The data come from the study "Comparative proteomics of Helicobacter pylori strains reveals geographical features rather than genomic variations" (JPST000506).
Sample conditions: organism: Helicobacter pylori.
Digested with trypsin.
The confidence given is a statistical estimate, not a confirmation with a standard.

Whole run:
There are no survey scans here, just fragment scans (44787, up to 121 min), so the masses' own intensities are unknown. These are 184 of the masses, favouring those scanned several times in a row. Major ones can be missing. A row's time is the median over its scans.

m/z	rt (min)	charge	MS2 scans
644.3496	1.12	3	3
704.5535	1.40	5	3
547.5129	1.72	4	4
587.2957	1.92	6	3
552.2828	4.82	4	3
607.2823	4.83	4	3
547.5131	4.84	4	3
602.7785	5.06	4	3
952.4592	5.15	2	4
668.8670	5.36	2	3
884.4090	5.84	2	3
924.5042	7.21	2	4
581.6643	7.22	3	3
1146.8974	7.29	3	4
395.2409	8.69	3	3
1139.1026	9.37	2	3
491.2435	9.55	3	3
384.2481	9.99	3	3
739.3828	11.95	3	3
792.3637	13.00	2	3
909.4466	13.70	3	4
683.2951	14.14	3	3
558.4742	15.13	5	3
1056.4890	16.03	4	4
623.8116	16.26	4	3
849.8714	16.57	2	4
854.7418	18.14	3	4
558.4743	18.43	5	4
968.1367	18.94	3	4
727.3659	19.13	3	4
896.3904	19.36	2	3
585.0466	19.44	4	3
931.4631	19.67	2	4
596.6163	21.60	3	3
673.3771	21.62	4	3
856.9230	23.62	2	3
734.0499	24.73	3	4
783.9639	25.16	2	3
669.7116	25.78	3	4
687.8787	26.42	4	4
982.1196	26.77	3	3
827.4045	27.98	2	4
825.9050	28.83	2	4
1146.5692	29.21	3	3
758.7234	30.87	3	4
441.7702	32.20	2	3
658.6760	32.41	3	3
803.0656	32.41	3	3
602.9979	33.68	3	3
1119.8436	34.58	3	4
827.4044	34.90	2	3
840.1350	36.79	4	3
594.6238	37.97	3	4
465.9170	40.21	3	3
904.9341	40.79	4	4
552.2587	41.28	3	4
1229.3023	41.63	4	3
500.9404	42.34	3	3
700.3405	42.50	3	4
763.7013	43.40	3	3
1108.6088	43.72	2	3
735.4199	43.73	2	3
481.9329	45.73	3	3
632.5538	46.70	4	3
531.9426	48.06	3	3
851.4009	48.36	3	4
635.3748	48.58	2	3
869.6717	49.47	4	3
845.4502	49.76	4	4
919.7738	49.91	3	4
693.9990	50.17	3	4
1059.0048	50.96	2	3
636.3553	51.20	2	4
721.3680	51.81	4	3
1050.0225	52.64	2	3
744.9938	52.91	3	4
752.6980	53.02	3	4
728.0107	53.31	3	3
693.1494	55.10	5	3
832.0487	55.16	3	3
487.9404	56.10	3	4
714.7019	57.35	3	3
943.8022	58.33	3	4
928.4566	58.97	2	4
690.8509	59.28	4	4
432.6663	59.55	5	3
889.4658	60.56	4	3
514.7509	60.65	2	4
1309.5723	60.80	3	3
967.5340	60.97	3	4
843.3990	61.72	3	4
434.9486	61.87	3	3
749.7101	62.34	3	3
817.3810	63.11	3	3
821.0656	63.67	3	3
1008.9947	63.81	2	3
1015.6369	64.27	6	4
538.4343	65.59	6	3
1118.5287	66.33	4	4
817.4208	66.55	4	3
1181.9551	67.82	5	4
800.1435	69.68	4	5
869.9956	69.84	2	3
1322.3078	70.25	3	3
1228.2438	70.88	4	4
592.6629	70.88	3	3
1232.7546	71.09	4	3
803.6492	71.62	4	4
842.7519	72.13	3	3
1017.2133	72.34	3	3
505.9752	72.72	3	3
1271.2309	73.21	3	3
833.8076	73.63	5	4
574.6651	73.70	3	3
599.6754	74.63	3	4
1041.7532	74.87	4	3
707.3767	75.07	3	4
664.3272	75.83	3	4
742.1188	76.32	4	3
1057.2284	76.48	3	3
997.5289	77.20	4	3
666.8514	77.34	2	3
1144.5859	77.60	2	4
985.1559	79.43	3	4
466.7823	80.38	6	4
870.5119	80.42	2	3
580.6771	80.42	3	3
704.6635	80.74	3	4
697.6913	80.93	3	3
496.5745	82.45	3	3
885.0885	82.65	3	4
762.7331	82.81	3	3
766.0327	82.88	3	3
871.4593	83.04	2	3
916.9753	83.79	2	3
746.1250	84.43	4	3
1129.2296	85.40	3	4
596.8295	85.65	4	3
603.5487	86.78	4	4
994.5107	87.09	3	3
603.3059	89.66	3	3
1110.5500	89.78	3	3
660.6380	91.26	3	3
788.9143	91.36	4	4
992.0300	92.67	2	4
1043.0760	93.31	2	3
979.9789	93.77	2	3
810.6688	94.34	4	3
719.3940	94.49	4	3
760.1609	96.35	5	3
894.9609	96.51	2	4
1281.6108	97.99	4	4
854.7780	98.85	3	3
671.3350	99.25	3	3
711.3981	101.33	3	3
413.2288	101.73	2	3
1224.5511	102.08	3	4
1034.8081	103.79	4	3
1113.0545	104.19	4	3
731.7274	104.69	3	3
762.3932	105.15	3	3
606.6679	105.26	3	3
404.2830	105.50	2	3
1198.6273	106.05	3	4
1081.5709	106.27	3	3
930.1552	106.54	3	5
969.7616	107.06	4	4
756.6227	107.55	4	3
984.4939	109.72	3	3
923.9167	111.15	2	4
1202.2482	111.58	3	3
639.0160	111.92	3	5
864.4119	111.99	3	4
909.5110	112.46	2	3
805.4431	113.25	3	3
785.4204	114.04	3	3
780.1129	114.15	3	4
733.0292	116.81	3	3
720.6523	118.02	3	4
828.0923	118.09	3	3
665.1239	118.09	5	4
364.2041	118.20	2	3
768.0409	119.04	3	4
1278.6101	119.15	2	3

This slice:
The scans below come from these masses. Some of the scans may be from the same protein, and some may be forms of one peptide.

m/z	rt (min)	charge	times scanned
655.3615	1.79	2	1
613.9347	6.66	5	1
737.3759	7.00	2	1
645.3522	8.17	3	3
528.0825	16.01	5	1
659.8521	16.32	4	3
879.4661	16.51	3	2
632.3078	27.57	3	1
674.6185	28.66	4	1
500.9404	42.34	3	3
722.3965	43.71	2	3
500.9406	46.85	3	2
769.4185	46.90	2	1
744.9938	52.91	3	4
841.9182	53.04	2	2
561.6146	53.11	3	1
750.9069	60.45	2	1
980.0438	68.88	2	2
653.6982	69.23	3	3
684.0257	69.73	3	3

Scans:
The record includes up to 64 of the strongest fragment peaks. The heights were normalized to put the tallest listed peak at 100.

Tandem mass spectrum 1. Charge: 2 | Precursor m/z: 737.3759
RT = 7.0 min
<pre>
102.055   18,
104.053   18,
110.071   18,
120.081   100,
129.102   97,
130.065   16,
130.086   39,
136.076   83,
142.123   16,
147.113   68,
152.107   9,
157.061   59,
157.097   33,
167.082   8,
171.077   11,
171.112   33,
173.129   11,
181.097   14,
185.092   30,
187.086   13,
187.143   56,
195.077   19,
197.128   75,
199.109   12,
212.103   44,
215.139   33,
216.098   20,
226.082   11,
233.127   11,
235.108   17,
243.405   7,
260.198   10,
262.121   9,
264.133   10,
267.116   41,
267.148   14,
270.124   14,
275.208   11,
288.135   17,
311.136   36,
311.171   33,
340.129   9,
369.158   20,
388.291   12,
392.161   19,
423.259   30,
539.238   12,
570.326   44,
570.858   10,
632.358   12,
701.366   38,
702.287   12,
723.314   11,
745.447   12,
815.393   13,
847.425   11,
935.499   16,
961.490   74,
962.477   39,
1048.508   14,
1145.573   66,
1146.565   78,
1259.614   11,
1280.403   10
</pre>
Candidates: {"LTNPSPYMFYIK": "almost certain"}
Source protein: Anthranilate synthase component 1 (trpE, O25869)
Ions assigned: [(104.053, "immonium M"), (120.081, "immonium F"), (129.102, "y1-H2O"), (130.086, "y1-NH3"), (136.076, "immonium Y"), (147.113, "y1"), (157.097, "int. PS-CO"), (167.082, "int. PS-H2O"), (185.092, "int. PS"), (187.143, "a2"), (197.128, "b2-H2O"), (212.103, "int. NP"), (215.139, "b2"), (216.098, "int. TN"), (260.198, "y2"), (311.171, "b3-H2O"), (392.161, "int. PYM"), (423.259, "y3"), (570.326, "y4"), (701.366, "y5"), (723.314, "int. PSPYMF"), (961.490, "y7"), (1048.508, "y8"), (1145.573, "y9"), (1259.614, "y10")]

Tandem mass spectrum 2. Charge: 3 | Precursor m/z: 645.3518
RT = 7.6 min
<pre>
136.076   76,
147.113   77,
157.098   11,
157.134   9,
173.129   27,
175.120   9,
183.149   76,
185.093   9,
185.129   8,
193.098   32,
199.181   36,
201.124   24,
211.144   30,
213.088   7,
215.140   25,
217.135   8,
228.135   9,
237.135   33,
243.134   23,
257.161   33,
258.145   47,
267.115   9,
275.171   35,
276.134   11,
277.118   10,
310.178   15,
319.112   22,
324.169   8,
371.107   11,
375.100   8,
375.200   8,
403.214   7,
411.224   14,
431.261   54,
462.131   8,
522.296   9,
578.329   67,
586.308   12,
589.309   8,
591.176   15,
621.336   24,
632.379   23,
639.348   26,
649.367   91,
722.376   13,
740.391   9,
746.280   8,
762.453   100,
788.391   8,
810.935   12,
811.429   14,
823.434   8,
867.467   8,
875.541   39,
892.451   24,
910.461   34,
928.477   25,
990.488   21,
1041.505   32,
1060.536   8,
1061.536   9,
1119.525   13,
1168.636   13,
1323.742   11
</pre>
Candidates: {"VHSTLTTTSMILAFGVQK": "almost certain"}
Source protein: Aminodeoxyfutalosine nucleosidase (A0A6F8EHE3)
Ions assigned: [(147.113, "y1"), (157.098, "int. GV"), (157.134, "int. LA-CO"), (185.129, "int. LA"), (215.140, "int. TL"), (228.135, "int. VQ"), (237.135, "b2"), (257.161, "y2-H2O"), (258.145, "y2-NH3"), (275.171, "y2"), (276.134, "int. AFG"), (324.169, "b3"), (375.200, "int. AFGV"), (431.261, "y4"), (578.329, "y5"), (621.336, "b6-H2O"), (639.348, "b6"), (649.367, "y6"), (722.376, "b7-H2O"), (740.391, "b7"), (762.453, "y7"), (823.434, "b8-H2O"), (875.541, "y8"), (910.461, "b9-H2O"), (928.477, "b9"), (1041.505, "b10-H2O")]

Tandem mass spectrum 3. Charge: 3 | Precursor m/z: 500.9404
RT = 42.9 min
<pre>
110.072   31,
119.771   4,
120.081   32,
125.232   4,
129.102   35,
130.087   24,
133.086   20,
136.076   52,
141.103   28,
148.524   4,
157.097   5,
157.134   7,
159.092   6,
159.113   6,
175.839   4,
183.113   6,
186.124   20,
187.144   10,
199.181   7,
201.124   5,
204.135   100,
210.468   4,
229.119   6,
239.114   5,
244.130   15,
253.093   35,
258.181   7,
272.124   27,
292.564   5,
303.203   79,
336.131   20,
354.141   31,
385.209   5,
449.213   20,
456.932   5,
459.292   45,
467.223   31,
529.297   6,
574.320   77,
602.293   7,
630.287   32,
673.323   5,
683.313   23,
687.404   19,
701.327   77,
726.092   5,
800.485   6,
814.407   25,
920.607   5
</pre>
Candidates: unassigned

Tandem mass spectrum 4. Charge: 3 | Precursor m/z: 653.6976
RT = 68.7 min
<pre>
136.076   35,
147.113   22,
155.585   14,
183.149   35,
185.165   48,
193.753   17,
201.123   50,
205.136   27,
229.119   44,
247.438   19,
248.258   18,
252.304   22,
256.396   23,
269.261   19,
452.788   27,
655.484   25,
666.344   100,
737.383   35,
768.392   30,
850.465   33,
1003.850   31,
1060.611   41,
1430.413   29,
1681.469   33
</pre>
Candidates: {"DLLQTTNLPLIAPSTSFK": "highly likely"}
Source protein: KpsF/GutQ family sugar-phosphate isomerase (HG562_07070, A0AAE7PK64) (or a close relative)
Ions assigned: [(147.113, "y1"), (201.123, "a2"), (229.119, "b2"), (666.344, "y6"), (737.383, "y7"), (768.392, "b7-H2O"), (850.465, "y8"), (1060.611, "y10")]

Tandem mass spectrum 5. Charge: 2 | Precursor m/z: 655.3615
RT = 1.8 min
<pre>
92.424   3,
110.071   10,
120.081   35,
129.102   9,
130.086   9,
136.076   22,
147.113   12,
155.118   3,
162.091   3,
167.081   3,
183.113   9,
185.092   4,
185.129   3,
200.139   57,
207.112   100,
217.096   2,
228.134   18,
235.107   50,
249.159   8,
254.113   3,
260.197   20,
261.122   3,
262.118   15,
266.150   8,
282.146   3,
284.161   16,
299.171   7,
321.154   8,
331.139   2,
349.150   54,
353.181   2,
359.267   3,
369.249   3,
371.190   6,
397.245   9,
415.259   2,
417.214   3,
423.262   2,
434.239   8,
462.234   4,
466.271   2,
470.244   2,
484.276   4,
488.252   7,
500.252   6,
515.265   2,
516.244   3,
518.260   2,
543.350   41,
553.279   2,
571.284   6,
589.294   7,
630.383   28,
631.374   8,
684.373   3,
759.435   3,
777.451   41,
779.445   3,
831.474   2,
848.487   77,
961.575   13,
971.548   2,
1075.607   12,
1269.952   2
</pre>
Candidates: {"SFNIAFSPSVIK": "almost certain"}
Source protein: CopG family transcriptional regulator (RGC63_01100, A0AAW9KBT5)
Ions assigned: [(120.081, "immonium F"), (129.102, "y1-H2O"), (130.086, "y1-NH3"), (147.113, "y1"), (167.081, "int. SP-H2O"), (185.092, "int. SP"), (185.129, "int. IA"), (200.139, "int. NI-CO"), (207.112, "a2"), (217.096, "b2-H2O"), (228.134, "int. NI"), (235.107, "b2"), (260.197, "y2"), (262.118, "int. FN"), (266.150, "int. PSV-H2O"), (284.161, "int. PSV"), (299.171, "int. NIA"), (321.154, "a3"), (331.139, "b3-H2O"), (349.150, "b3"), (359.267, "y3"), (371.190, "int. SPSV"), (397.245, "int. PSVI"), (434.239, "a4"), (462.234, "b4"), (515.265, "b5-H2O"), (516.244, "b5-NH3"), (543.350, "y5"), (630.383, "y6"), (759.435, "y7-H2O"), (777.451, "y7"), (848.487, "y8"), (961.575, "y9"), (1075.607, "y10")]

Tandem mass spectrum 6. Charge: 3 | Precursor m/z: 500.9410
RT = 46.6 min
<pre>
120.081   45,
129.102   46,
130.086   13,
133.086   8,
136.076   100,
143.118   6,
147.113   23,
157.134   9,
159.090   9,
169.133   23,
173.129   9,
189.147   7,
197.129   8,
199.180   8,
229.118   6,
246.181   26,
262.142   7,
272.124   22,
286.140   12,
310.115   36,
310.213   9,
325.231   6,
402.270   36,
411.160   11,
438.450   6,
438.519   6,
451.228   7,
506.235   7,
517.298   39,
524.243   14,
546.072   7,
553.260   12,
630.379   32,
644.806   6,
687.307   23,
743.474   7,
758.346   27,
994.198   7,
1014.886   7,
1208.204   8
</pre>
Candidates: {"DH[Carbamidomethyl]TLYALIDGVVK": "about even", "[Carbamidomethyl]-DHTLYALIDGVVK": "less likely", "D[Carbamidomethyl]HTLYALIDGVVK": "less likely"}
Same sequence; the site is what is uncertain.
Source protein: Large ribosomal subunit protein bL27 (rpmA, P56050), if the peptide is right
Ions assigned, taking the likeliest candidate: [(129.102, "y1-H2O"), (130.086, "y1-NH3"), (136.076, "immonium Y"), (147.113, "y1"), (173.129, "y3 2+"), (229.118, "int. ID"), (246.181, "y2"), (272.124, "int. DGV"), (286.140, "int. IDG"), (310.115, "b2"), (402.270, "y4"), (411.160, "b3"), (506.235, "b4-H2O"), (517.298, "y5"), (524.243, "b4"), (630.379, "y6"), (687.307, "b5"), (743.474, "y7"), (758.346, "b6")]

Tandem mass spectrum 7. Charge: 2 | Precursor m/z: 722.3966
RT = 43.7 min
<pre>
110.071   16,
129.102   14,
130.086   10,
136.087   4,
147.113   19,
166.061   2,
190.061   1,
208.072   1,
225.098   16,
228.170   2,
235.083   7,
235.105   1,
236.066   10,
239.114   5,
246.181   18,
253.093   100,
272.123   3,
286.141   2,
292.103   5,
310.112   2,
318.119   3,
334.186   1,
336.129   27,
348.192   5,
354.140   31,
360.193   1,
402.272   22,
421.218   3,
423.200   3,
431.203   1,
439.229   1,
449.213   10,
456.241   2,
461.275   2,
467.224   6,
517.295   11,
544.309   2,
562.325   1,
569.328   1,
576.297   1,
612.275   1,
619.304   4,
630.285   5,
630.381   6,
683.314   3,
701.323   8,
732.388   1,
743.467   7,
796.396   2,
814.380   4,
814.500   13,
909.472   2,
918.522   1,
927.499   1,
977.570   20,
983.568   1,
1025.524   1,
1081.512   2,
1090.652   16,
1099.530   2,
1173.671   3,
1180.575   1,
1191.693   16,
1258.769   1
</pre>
Candidates: {"DHTLYALIDGVVK": "almost certain"}
Source protein: Large ribosomal subunit protein bL27 (rpmA, P56050)
Ions assigned: [(110.071, "immonium H"), (129.102, "y1-H2O"), (130.086, "y1-NH3"), (147.113, "y1"), (225.098, "a2"), (228.170, "y2-H2O"), (235.083, "b2-H2O"), (235.105, "int. YA"), (239.114, "int. HT"), (246.181, "y2"), (253.093, "b2"), (272.123, "int. DGV"), (286.141, "int. IDG"), (336.129, "b3-H2O"), (348.192, "int. LYA"), (354.140, "b3"), (402.272, "y4"), (439.229, "a4"), (449.213, "b4-H2O"), (461.275, "int. LYAL"), (467.224, "b4"), (517.295, "y5"), (612.275, "b5-H2O"), (630.285, "b5"), (630.381, "y6"), (683.314, "b6-H2O"), (701.323, "b6"), (743.467, "y7"), (796.396, "b7-H2O"), (814.500, "y8"), (909.472, "b8-H2O"), (927.499, "b8"), (977.570, "y9"), (1081.512, "b10-H2O"), (1090.652, "y10"), (1099.530, "b10"), (1173.671, "y11-H2O"), (1191.693, "y11")]

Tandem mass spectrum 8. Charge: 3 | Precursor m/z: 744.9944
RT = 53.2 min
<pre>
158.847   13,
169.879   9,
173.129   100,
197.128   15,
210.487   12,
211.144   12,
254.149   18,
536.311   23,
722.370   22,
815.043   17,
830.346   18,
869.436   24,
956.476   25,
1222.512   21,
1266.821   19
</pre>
Candidates: {"SISDNADEEANMSFDAFLEK": "about even"}
Source protein: Aminodeoxyfutalosine nucleosidase (A0A6F8EHE3), if the peptide is right
Ions assigned: [(173.129, "a2"), (536.311, "y4"), (722.370, "y6"), (869.436, "y7"), (956.476, "y8")]

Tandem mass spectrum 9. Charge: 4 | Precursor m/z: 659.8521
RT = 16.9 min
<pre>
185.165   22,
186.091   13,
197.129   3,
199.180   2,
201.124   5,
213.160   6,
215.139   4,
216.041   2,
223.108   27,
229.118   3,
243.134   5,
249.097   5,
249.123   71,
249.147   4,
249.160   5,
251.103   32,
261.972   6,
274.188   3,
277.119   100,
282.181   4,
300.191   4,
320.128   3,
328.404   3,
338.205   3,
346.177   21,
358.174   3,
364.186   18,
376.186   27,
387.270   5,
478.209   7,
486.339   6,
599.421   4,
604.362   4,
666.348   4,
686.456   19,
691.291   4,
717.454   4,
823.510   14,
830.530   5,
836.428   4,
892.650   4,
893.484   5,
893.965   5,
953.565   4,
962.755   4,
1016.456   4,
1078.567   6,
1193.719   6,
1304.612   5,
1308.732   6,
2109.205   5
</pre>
Candidates: {"FEVISYIPGEGHNLQEHSIVLVR": "highly likely"}
Source protein: Small ribosomal subunit protein uS12 (rpsL, P0A0X4)
Ions assigned: [(185.165, "int. VI-CO"), (201.124, "int. IS"), (213.160, "int. VI"), (223.108, "int. SY-CO"), (229.118, "int. EV"), (249.123, "a2"), (251.103, "int. SY"), (274.188, "y2"), (277.119, "b2"), (282.181, "int. VIS-H2O"), (300.191, "int. VIS"), (346.177, "int. ISY-H2O"), (358.174, "b3-H2O"), (364.186, "int. ISY"), (376.186, "b3"), (387.270, "y3"), (486.339, "y4"), (599.421, "y5"), (686.456, "y6"), (823.510, "y7")]

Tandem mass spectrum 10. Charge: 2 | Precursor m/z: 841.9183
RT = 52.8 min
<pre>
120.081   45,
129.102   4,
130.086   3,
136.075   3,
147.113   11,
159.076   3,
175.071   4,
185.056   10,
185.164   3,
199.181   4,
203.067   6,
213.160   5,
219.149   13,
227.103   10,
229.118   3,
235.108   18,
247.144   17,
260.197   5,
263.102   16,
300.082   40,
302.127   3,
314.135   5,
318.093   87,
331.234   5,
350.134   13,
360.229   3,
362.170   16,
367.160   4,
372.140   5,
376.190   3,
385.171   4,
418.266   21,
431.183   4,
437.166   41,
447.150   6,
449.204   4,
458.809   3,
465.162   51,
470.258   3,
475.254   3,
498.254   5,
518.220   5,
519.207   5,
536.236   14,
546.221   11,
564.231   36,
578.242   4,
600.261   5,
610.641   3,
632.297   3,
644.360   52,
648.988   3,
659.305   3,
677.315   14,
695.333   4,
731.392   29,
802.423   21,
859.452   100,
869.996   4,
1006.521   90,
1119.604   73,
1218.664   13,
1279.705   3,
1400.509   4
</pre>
Candidates: {"DSDFVLFGASPESALK": "almost certain"}
Source protein: a variant or close relative of Anthranilate synthase component 1 (trpE, O25869)
Ions assigned: [(120.081, "immonium F"), (129.102, "y1-H2O"), (130.086, "y1-NH3"), (147.113, "y1"), (159.076, "int. AS"), (175.071, "a2"), (185.056, "b2-H2O"), (185.164, "int. VL-CO"), (203.067, "b2"), (213.160, "int. VL"), (219.149, "int. FV-CO"), (227.103, "int. PE"), (235.108, "int. DF-CO"), (247.144, "int. FV"), (260.197, "y2"), (263.102, "int. DF"), (300.082, "b3-H2O"), (314.135, "int. SPE"), (318.093, "b3"), (331.234, "y3"), (350.134, "int. SDF"), (360.229, "int. FVL"), (362.170, "int. DFV"), (385.171, "int. ASPE"), (418.266, "y4"), (437.166, "a4"), (447.150, "b4-H2O"), (449.204, "int. SDFV"), (465.162, "b4"), (475.254, "int. DFVL"), (498.254, "int. PESAL"), (536.236, "a5"), (546.221, "b5-H2O"), (564.231, "b5"), (644.360, "y6"), (659.305, "b6-H2O"), (677.315, "b6"), (731.392, "y7"), (802.423, "y8"), (859.452, "y9"), (1006.521, "y10"), (1119.604, "y11"), (1218.664, "y12")]

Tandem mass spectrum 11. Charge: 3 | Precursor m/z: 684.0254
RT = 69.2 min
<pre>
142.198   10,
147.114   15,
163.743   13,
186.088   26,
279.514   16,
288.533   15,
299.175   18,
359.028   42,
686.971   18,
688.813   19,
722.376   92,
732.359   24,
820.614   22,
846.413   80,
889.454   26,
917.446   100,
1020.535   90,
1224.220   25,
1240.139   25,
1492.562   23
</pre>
Candidates: {"IRDFEANAIGQIGEEFLK": "highly likely"}
Source protein: Restriction endonuclease (RGC63_06625, A0AAW9KDU4)
Ions assigned: [(147.114, "y1"), (186.088, "int. AN"), (722.376, "y6"), (732.359, "b6"), (846.413, "b7"), (889.454, "a8"), (917.446, "b8"), (1020.535, "y9")]

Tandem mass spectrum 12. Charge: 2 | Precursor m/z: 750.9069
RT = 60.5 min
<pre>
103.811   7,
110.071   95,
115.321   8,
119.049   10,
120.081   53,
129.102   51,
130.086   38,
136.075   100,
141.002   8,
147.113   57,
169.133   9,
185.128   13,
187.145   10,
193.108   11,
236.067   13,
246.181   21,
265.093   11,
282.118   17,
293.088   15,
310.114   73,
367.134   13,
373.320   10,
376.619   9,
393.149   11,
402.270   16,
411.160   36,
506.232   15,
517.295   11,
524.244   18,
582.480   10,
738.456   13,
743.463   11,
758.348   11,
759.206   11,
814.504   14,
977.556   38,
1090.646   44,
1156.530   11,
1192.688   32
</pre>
Candidates: {"[Carbamidomethyl]-DHTLYALIDGVVK": "less likely", "DH[Carbamidomethyl]TLYALIDGVVK": "less likely", "D[Carbamidomethyl]HTLYALIDGVVK": "less likely"}
Same sequence; the site is what is uncertain.
Source protein: Large ribosomal subunit protein bL27 (rpmA, P56050), if the peptide is right
Ions assigned, taking the likeliest candidate: [(110.071, "immonium H"), (129.102, "y1-H2O"), (130.086, "y1-NH3"), (136.075, "immonium Y"), (147.113, "y1"), (185.128, "int. AL"), (246.181, "y2"), (282.118, "a2"), (310.114, "b2"), (393.149, "b3-H2O"), (402.270, "y4"), (411.160, "b3"), (506.232, "b4-H2O"), (517.295, "y5"), (524.244, "b4"), (743.463, "y7"), (758.348, "b6"), (814.504, "y8"), (977.556, "y9"), (1090.646, "y10")]

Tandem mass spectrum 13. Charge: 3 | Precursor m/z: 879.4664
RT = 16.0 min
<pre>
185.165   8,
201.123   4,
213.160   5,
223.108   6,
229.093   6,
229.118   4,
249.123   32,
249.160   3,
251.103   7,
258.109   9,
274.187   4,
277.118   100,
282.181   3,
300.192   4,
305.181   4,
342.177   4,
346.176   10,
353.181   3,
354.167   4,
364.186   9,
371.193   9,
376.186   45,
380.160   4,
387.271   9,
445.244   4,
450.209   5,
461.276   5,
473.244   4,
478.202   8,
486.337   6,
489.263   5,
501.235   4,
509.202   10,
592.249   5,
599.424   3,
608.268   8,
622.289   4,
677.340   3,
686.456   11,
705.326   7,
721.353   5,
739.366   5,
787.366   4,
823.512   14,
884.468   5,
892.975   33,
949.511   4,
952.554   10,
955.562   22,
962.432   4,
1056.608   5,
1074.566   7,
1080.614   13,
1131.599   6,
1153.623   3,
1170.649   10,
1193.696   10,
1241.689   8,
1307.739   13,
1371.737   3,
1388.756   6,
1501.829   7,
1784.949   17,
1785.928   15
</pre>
The same neutral mass as scan 9, in a different charge state. Recurring here: scan 9's b2, b3, y2, y3, y4, y5, y6 and y7.
Candidates: {"FEVISYIPGEGHNLQEHSIVLVR": "almost certain"}
Source protein: Small ribosomal subunit protein uS12 (rpsL, P0A0X4)
Ions assigned: [(185.165, "int. VI-CO"), (201.123, "int. IS"), (213.160, "int. VI"), (223.108, "int. SY-CO"), (229.118, "int. EV"), (249.123, "a2"), (251.103, "int. SY"), (274.187, "y2"), (277.118, "b2"), (282.181, "int. VIS-H2O"), (300.192, "int. VIS"), (346.176, "int. ISY-H2O"), (364.186, "int. ISY"), (376.186, "b3"), (387.271, "y3"), (461.276, "a4"), (478.202, "int. PGEGH"), (486.337, "y4"), (489.263, "b4"), (592.249, "int. PGEGHN"), (599.424, "y5"), (686.456, "y6"), (721.353, "b6-H2O"), (739.366, "b6"), (823.512, "y7"), (884.468, "y16-NH3 2+"), (892.975, "y16 2+"), (949.511, "b8"), (952.554, "y8"), (1074.566, "y19 2+"), (1080.614, "y9"), (1193.696, "y10"), (1307.739, "y11"), (1501.829, "y13"), (1784.949, "y16")]
Likely co-fragmented peptide: QELFANTPLANAALGTK [z=2] - b2 258.109, y3 305.181, b3 371.193, y10 955.562, y11 1056.608, y12 1170.649, y13 1241.689, y14 1388.756

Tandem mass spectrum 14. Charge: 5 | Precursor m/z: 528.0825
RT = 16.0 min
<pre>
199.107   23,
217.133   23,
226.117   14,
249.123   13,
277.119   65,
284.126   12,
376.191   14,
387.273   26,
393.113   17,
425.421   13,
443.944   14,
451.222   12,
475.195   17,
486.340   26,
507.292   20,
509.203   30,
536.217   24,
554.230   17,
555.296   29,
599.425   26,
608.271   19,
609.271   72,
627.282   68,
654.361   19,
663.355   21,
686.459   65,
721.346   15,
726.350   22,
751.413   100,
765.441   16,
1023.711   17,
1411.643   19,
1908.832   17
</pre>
Same neutral mass as scan 13, in a different charge state and at about the same time. The peaks in common include scan 13's b2, b3, y3, y4, y5 and y6.
Candidates: {"FEVISYIPGEGHNLQEHSIVLVR": "highly likely"}
Source protein: Small ribosomal subunit protein uS12 (rpsL, P0A0X4)
Ions assigned: [(249.123, "a2"), (277.119, "b2"), (284.126, "int. PGE"), (376.191, "b3"), (387.273, "y3"), (486.340, "y4"), (599.425, "y5"), (686.459, "y6"), (751.413, "y13 2+")]

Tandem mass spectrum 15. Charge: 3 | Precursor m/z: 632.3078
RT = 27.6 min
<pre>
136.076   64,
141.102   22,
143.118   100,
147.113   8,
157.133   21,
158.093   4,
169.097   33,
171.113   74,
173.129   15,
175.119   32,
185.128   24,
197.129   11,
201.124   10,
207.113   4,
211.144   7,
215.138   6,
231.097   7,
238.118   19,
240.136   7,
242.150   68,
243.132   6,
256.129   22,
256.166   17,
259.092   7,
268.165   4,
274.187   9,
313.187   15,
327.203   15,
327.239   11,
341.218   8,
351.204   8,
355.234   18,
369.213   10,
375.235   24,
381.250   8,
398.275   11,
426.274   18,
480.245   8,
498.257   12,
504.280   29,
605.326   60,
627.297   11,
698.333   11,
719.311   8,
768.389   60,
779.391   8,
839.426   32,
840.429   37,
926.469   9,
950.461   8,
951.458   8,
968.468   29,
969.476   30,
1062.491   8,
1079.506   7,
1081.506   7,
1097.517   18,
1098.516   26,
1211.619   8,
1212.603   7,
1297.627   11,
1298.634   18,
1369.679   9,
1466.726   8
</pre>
Candidates: {"[Gln->pyro-Glu]-QLHNNEHLFEGLFGEK": "about even", "[Gln->pyro-Glu]-QLHNNEHLFEGIFGEK": "about even"}
I/L variants: identical fragment masses.
Source protein: Competence protein ComGF (AA977_03310, A0A1A9HER6)
Ions assigned, taking the likeliest candidate: [(147.113, "y1"), (197.129, "a2"), (207.113, "b2-H2O"), (480.245, "y4"), (719.311, "b6"), (779.391, "y7"), (926.469, "y8"), (1098.516, "b9-H2O")]
Likely co-fragmented peptide: AVALAPASLEEAYTETVR [z=3] - b2 171.113, y1 175.119, b3 242.150, y2 274.187, b4 355.234, y3 375.235, b5 426.274, y4 504.280, y5 605.326, y6 768.389, y7 839.426, y8 968.468, y9 1097.517, y11 1297.627

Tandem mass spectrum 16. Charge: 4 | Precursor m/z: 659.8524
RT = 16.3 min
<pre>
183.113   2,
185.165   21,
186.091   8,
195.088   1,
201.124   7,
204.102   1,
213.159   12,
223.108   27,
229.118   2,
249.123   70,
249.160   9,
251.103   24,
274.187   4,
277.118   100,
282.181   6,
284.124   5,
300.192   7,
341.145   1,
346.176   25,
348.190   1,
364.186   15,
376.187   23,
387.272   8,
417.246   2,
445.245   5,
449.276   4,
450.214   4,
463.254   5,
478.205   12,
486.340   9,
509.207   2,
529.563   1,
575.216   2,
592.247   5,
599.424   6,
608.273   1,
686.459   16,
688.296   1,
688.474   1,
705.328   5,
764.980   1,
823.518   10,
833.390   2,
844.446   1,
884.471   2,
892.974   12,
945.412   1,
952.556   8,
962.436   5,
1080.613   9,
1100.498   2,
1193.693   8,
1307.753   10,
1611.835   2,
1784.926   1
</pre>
Same precursor as scan 9. Recurring here: scan 9's b2, b3, y2, y3, y4, y5, y6 and y7.
Candidates: {"FEVISYIPGEGHNLQEHSIVLVR": "almost certain"}
Source protein: Small ribosomal subunit protein uS12 (rpsL, P0A0X4)
Ions assigned: [(183.113, "int. IS-H2O"), (185.165, "int. VI-CO"), (195.088, "int. GH"), (201.124, "int. IS"), (213.159, "int. VI"), (223.108, "int. SY-CO"), (229.118, "int. EV"), (249.123, "a2"), (251.103, "int. SY"), (274.187, "y2"), (277.118, "b2"), (282.181, "int. VIS-H2O"), (284.124, "int. PGE"), (300.192, "int. VIS"), (341.145, "int. PGEG"), (346.176, "int. ISY-H2O"), (348.190, "a3"), (364.186, "int. ISY"), (376.187, "b3"), (387.272, "y3"), (463.254, "int. VISY"), (478.205, "int. PGEGH"), (486.340, "y4"), (592.247, "int. PGEGHN"), (599.424, "y5"), (686.459, "y6"), (823.518, "y7"), (844.446, "y15 2+"), (884.471, "y16-NH3 2+"), (892.974, "y16 2+"), (952.556, "y8"), (1080.613, "y9"), (1193.693, "y10"), (1307.753, "y11"), (1784.926, "y16")]

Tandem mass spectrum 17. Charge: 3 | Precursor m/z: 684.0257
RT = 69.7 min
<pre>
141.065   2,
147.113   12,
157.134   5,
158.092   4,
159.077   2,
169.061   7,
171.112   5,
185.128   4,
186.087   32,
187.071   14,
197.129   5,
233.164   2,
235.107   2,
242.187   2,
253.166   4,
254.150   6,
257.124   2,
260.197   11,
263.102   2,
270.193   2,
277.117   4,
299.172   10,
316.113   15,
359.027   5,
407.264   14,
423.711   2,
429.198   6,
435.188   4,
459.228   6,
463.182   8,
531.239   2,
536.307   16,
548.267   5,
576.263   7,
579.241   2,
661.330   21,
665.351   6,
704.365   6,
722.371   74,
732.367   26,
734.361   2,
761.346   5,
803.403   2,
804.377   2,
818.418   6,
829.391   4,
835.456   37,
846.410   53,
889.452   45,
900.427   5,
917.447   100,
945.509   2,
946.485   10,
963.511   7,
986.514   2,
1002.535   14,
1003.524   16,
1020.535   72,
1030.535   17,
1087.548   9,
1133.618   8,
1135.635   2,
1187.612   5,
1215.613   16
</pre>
Same precursor as scan 11. Shared peaks include that scan's b6, b7, b8, y1, y6 and y9.
Candidates: {"IRDFEANAIGQIGEEFLK": "almost certain"}
Source protein: Restriction endonuclease (RGC63_06625, A0AAW9KDU4)
Ions assigned: [(147.113, "y1"), (157.134, "int. AI-CO"), (158.092, "int. AN-CO"), (159.077, "int. GE-CO"), (169.061, "int. GE-H2O"), (171.112, "int. IG"), (185.128, "int. AI"), (186.087, "int. AN"), (187.071, "int. GE"), (235.107, "int. DF-CO"), (242.187, "y2-H2O"), (253.166, "b2-NH3"), (257.124, "int. ANA"), (260.197, "y2"), (263.102, "int. DF"), (270.193, "b2"), (277.117, "int. FE"), (299.172, "int. NAI"), (316.113, "int. GEE"), (407.264, "y3"), (423.711, "b7 2+"), (429.198, "int. IGEE"), (459.228, "b8 2+"), (463.182, "int. DFEA"), (536.307, "y4"), (661.330, "b5"), (665.351, "y5"), (704.365, "y6-H2O"), (722.371, "y6"), (732.367, "b6"), (818.418, "a7"), (829.391, "b7-NH3"), (835.456, "y7"), (846.410, "b7"), (889.452, "a8"), (900.427, "b8-NH3"), (917.447, "b8"), (945.509, "y8-H2O"), (946.485, "y8-NH3"), (963.511, "y8"), (1002.535, "a9"), (1020.535, "y9"), (1030.535, "b9"), (1087.548, "b10"), (1133.618, "y10"), (1187.612, "a11"), (1215.613, "b11")]

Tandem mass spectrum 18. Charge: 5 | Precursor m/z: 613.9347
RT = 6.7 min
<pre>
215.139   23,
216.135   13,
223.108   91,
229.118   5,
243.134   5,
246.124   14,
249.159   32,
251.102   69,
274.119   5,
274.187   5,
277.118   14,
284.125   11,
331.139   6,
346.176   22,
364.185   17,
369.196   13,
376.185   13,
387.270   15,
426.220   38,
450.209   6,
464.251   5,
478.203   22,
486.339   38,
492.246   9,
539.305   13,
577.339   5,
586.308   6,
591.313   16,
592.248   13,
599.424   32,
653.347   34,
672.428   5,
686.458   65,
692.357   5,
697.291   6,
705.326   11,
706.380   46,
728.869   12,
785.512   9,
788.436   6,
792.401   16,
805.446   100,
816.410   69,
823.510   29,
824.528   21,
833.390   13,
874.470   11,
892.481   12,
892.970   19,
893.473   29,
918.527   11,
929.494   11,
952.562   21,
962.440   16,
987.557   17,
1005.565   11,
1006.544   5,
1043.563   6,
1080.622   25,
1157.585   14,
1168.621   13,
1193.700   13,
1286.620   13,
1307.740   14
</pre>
Compared with scan 16, this peptide measures about 429.26 Da heavier. The peaks in common include scan 16's y5, y6, y7, y8, y9, y10, y11 and y16 2+. Shifted by that mass: scan 16's b2 to 706.380 (b6 here), b3 to 805.446 (b7 here).
Candidates: {"LTSKFEVISYIPGEGHNLQEHSIVLVR": "almost certain"}
Source protein: Small ribosomal subunit protein uS12 (rpsL, P0A0X4)
Ions assigned: [(215.139, "b2"), (274.187, "y2"), (284.125, "int. PGE"), (346.176, "int. ISY-H2O"), (364.185, "int. ISY"), (376.185, "int. FEV"), (387.270, "y3"), (464.251, "int. TSKF"), (478.203, "int. PGEGH"), (486.339, "y4"), (492.246, "int. SKFE"), (577.339, "b5"), (591.313, "y26 5+"), (592.248, "int. PGEGHN"), (599.424, "y5"), (686.458, "y6"), (706.380, "b6"), (805.446, "b7"), (823.510, "y7"), (892.970, "y16 2+"), (893.473, "y16 2+ isotope"), (918.527, "b8"), (952.562, "y8"), (987.557, "b9-H2O"), (1005.565, "b9"), (1080.622, "y9"), (1168.621, "b10"), (1193.700, "y10"), (1307.740, "y11")]

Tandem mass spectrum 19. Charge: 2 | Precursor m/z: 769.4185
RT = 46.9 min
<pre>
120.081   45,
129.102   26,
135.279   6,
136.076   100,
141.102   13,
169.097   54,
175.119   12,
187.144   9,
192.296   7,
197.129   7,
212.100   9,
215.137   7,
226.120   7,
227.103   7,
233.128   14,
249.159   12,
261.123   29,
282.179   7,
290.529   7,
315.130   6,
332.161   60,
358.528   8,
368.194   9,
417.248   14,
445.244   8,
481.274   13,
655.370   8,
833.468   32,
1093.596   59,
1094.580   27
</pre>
Candidates: {"APYIPYPLALYEK": "highly likely"}
Source protein: Anthranilate synthase component 1 (trpE, O25869)
Ions assigned: [(129.102, "y1-H2O"), (136.076, "immonium Y"), (141.102, "a2"), (169.097, "b2"), (233.128, "int. PY-CO"), (261.123, "int. PY"), (282.179, "int. PLA"), (332.161, "b3"), (417.248, "y7 2+"), (445.244, "b4"), (833.468, "y7"), (1093.596, "y9")]

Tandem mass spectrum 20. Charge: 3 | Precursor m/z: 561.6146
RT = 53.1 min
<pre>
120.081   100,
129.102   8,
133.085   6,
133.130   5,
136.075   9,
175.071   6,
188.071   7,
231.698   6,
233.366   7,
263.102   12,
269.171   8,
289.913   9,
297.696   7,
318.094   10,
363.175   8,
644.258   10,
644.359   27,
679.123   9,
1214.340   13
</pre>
Candidates: {"DSDFVLFGASPESALK": "about even"}
Source protein: a variant or close relative of Anthranilate synthase component 1 (trpE, O25869), if the peptide is right
Ions assigned: [(120.081, "immonium F"), (129.102, "y1-H2O"), (175.071, "a2"), (263.102, "int. DF"), (318.094, "b3"), (644.359, "y6")]

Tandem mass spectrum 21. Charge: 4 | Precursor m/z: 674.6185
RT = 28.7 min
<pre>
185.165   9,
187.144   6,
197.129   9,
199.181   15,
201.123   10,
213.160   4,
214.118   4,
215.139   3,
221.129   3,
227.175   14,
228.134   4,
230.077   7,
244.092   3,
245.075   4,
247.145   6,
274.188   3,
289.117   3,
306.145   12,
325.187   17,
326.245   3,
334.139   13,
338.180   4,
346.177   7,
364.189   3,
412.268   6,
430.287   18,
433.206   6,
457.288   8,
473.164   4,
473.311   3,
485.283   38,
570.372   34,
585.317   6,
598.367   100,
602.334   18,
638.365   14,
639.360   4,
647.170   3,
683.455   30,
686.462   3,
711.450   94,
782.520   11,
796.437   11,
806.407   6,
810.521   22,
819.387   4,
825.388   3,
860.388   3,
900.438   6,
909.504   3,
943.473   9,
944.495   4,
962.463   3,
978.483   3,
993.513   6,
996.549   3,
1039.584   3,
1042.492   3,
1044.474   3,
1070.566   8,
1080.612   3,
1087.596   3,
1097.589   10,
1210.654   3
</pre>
Candidates: {"RLGSAILVNDNNELVGILSDGDVRR": "highly likely"}
Source protein: a variant or close relative of KpsF/GutQ family sugar-phosphate isomerase (HG562_07070, A0AAE7PK64)
Ions assigned: [(185.165, "int. LV-CO"), (199.181, "int. IL-CO"), (201.123, "int. LS"), (213.160, "int. LV"), (214.118, "int. VN"), (227.175, "int. IL"), (230.077, "int. ND"), (244.092, "int. NE"), (326.245, "int. ILV"), (430.287, "y3"), (457.288, "a5"), (473.164, "int. DNNE"), (485.283, "b5"), (570.372, "a6"), (585.317, "y5-NH3"), (598.367, "b6"), (602.334, "y5"), (683.455, "a7"), (711.450, "b7"), (782.520, "a8"), (796.437, "b15-NH3 2+"), (810.521, "b8"), (943.473, "y17 2+"), (1039.584, "b10"), (1070.566, "y10-NH3"), (1087.596, "y10"), (1097.589, "y20-NH3 2+")]

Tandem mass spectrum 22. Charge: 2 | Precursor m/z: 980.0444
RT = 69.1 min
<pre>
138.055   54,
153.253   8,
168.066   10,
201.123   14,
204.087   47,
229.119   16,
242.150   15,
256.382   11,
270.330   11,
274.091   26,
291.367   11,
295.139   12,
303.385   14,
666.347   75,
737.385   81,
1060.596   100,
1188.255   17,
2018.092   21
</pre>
Same neutral mass as scan 4, in a different charge state and at about the same time. The peaks in common include scan 4's b2, y6, y7 and y10.
Candidates: {"DLLQTTNLPLIAPSTSFK": "about even"}
Source protein: KpsF/GutQ family sugar-phosphate isomerase (HG562_07070, A0AAE7PK64) (or a close relative), if the peptide is right
Ions assigned: [(201.123, "a2"), (229.119, "b2"), (242.150, "int. LQ"), (666.347, "y6"), (737.385, "y7"), (1060.596, "y10")]

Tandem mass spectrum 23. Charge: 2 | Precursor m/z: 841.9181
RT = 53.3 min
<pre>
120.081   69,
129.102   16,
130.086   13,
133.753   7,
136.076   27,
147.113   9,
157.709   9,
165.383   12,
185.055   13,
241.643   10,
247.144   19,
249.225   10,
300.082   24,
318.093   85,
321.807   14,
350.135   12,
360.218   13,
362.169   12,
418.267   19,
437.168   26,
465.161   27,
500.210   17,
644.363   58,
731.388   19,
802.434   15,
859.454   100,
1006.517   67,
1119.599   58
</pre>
The same precursor as scan 10. Recurring here: that scan's y1, y4, y6, y7, y8, y9, y10 and y11.
Candidates: {"DSDFVLFGASPESALK": "almost certain"}
Source protein: a variant or close relative of Anthranilate synthase component 1 (trpE, O25869)
Ions assigned: [(120.081, "immonium F"), (129.102, "y1-H2O"), (130.086, "y1-NH3"), (147.113, "y1"), (185.055, "b2-H2O"), (247.144, "int. FV"), (300.082, "b3-H2O"), (318.093, "b3"), (350.135, "int. SDF"), (362.169, "int. DFV"), (418.267, "y4"), (437.168, "a4"), (465.161, "b4"), (644.363, "y6"), (731.388, "y7"), (802.434, "y8"), (859.454, "y9"), (1006.517, "y10"), (1119.599, "y11")]

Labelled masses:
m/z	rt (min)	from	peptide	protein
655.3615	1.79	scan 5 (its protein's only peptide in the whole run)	SFNIAFSPSVIK	CopG family transcriptional regulator (A0AAW9KBT5) (rests on one peptide)
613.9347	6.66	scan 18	LTSKFEVISYIPGEGHNLQEHSIVLVR	rpsL
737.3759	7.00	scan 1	LTNPSPYMFYIK	trpE
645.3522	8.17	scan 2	VHSTLTTTSMILAFGVQK	Aminodeoxyfutalosine nucleosidase (A0A6F8EHE3)
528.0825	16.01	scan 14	FEVISYIPGEGHNLQEHSIVLVR	rpsL
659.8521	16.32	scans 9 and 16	FEVISYIPGEGHNLQEHSIVLVR	rpsL
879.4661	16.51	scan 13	FEVISYIPGEGHNLQEHSIVLVR	rpsL
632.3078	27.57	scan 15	[Gln->pyro-Glu]-QLHNNEHLFEGLFGEK (I or L uncertain)	Competence protein ComGF (A0A1A9HER6)
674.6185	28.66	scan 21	RLGSAILVNDNNELVGILSDGDVRR	a variant or close relative of KpsF/GutQ family sugar-phosphate isomerase (A0AAE7PK64)
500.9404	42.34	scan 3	unassigned	-
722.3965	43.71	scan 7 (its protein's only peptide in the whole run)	DHTLYALIDGVVK	rpmA (rests on one peptide)
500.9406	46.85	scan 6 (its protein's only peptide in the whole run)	DH[Carbamidomethyl]TLYALIDGVVK (only a guess)	rpmA, if the peptide is right (rests on one peptide)
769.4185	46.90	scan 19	APYIPYPLALYEK	trpE
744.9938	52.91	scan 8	SISDNADEEANMSFDAFLEK (uncertain)	Aminodeoxyfutalosine nucleosidase (A0A6F8EHE3), if the peptide is right
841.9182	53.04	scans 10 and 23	DSDFVLFGASPESALK	a variant or close relative of trpE
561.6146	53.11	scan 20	DSDFVLFGASPESALK (uncertain)	a variant or close relative of trpE, if the peptide is right
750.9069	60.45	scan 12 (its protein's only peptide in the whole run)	[Carbamidomethyl]-DHTLYALIDGVVK (only a guess)	rpmA, if the peptide is right (rests on one peptide)
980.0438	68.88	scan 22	DLLQTTNLPLIAPSTSFK (uncertain)	KpsF/GutQ family sugar-phosphate isomerase (A0AAE7PK64) (or a close relative), if the peptide is right
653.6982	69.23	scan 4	DLLQTTNLPLIAPSTSFK	KpsF/GutQ family sugar-phosphate isomerase (A0AAE7PK64) (or a close relative)
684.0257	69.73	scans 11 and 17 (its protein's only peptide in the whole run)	IRDFEANAIGQIGEEFLK	Restriction endonuclease (A0AAW9KDU4) (rests on one peptide)

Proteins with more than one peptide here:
- Scans 1, 10, 19 and 23: 3 peptides of Anthranilate synthase component 1 (trpE, O25869) or of its close relatives. Scan 20 may belong here too.
- Scans 4 and 21: 2 peptides of KpsF/GutQ family sugar-phosphate isomerase (HG562_07070, A0AAE7PK64) or of its close relatives. Scan 22 may belong here too.
- Scans 9, 13, 14, 16 and 18: 2 peptides of Small ribosomal subunit protein uS12 (rpsL, P0A0X4). These scans cover residues 57-83 of its 135 residues.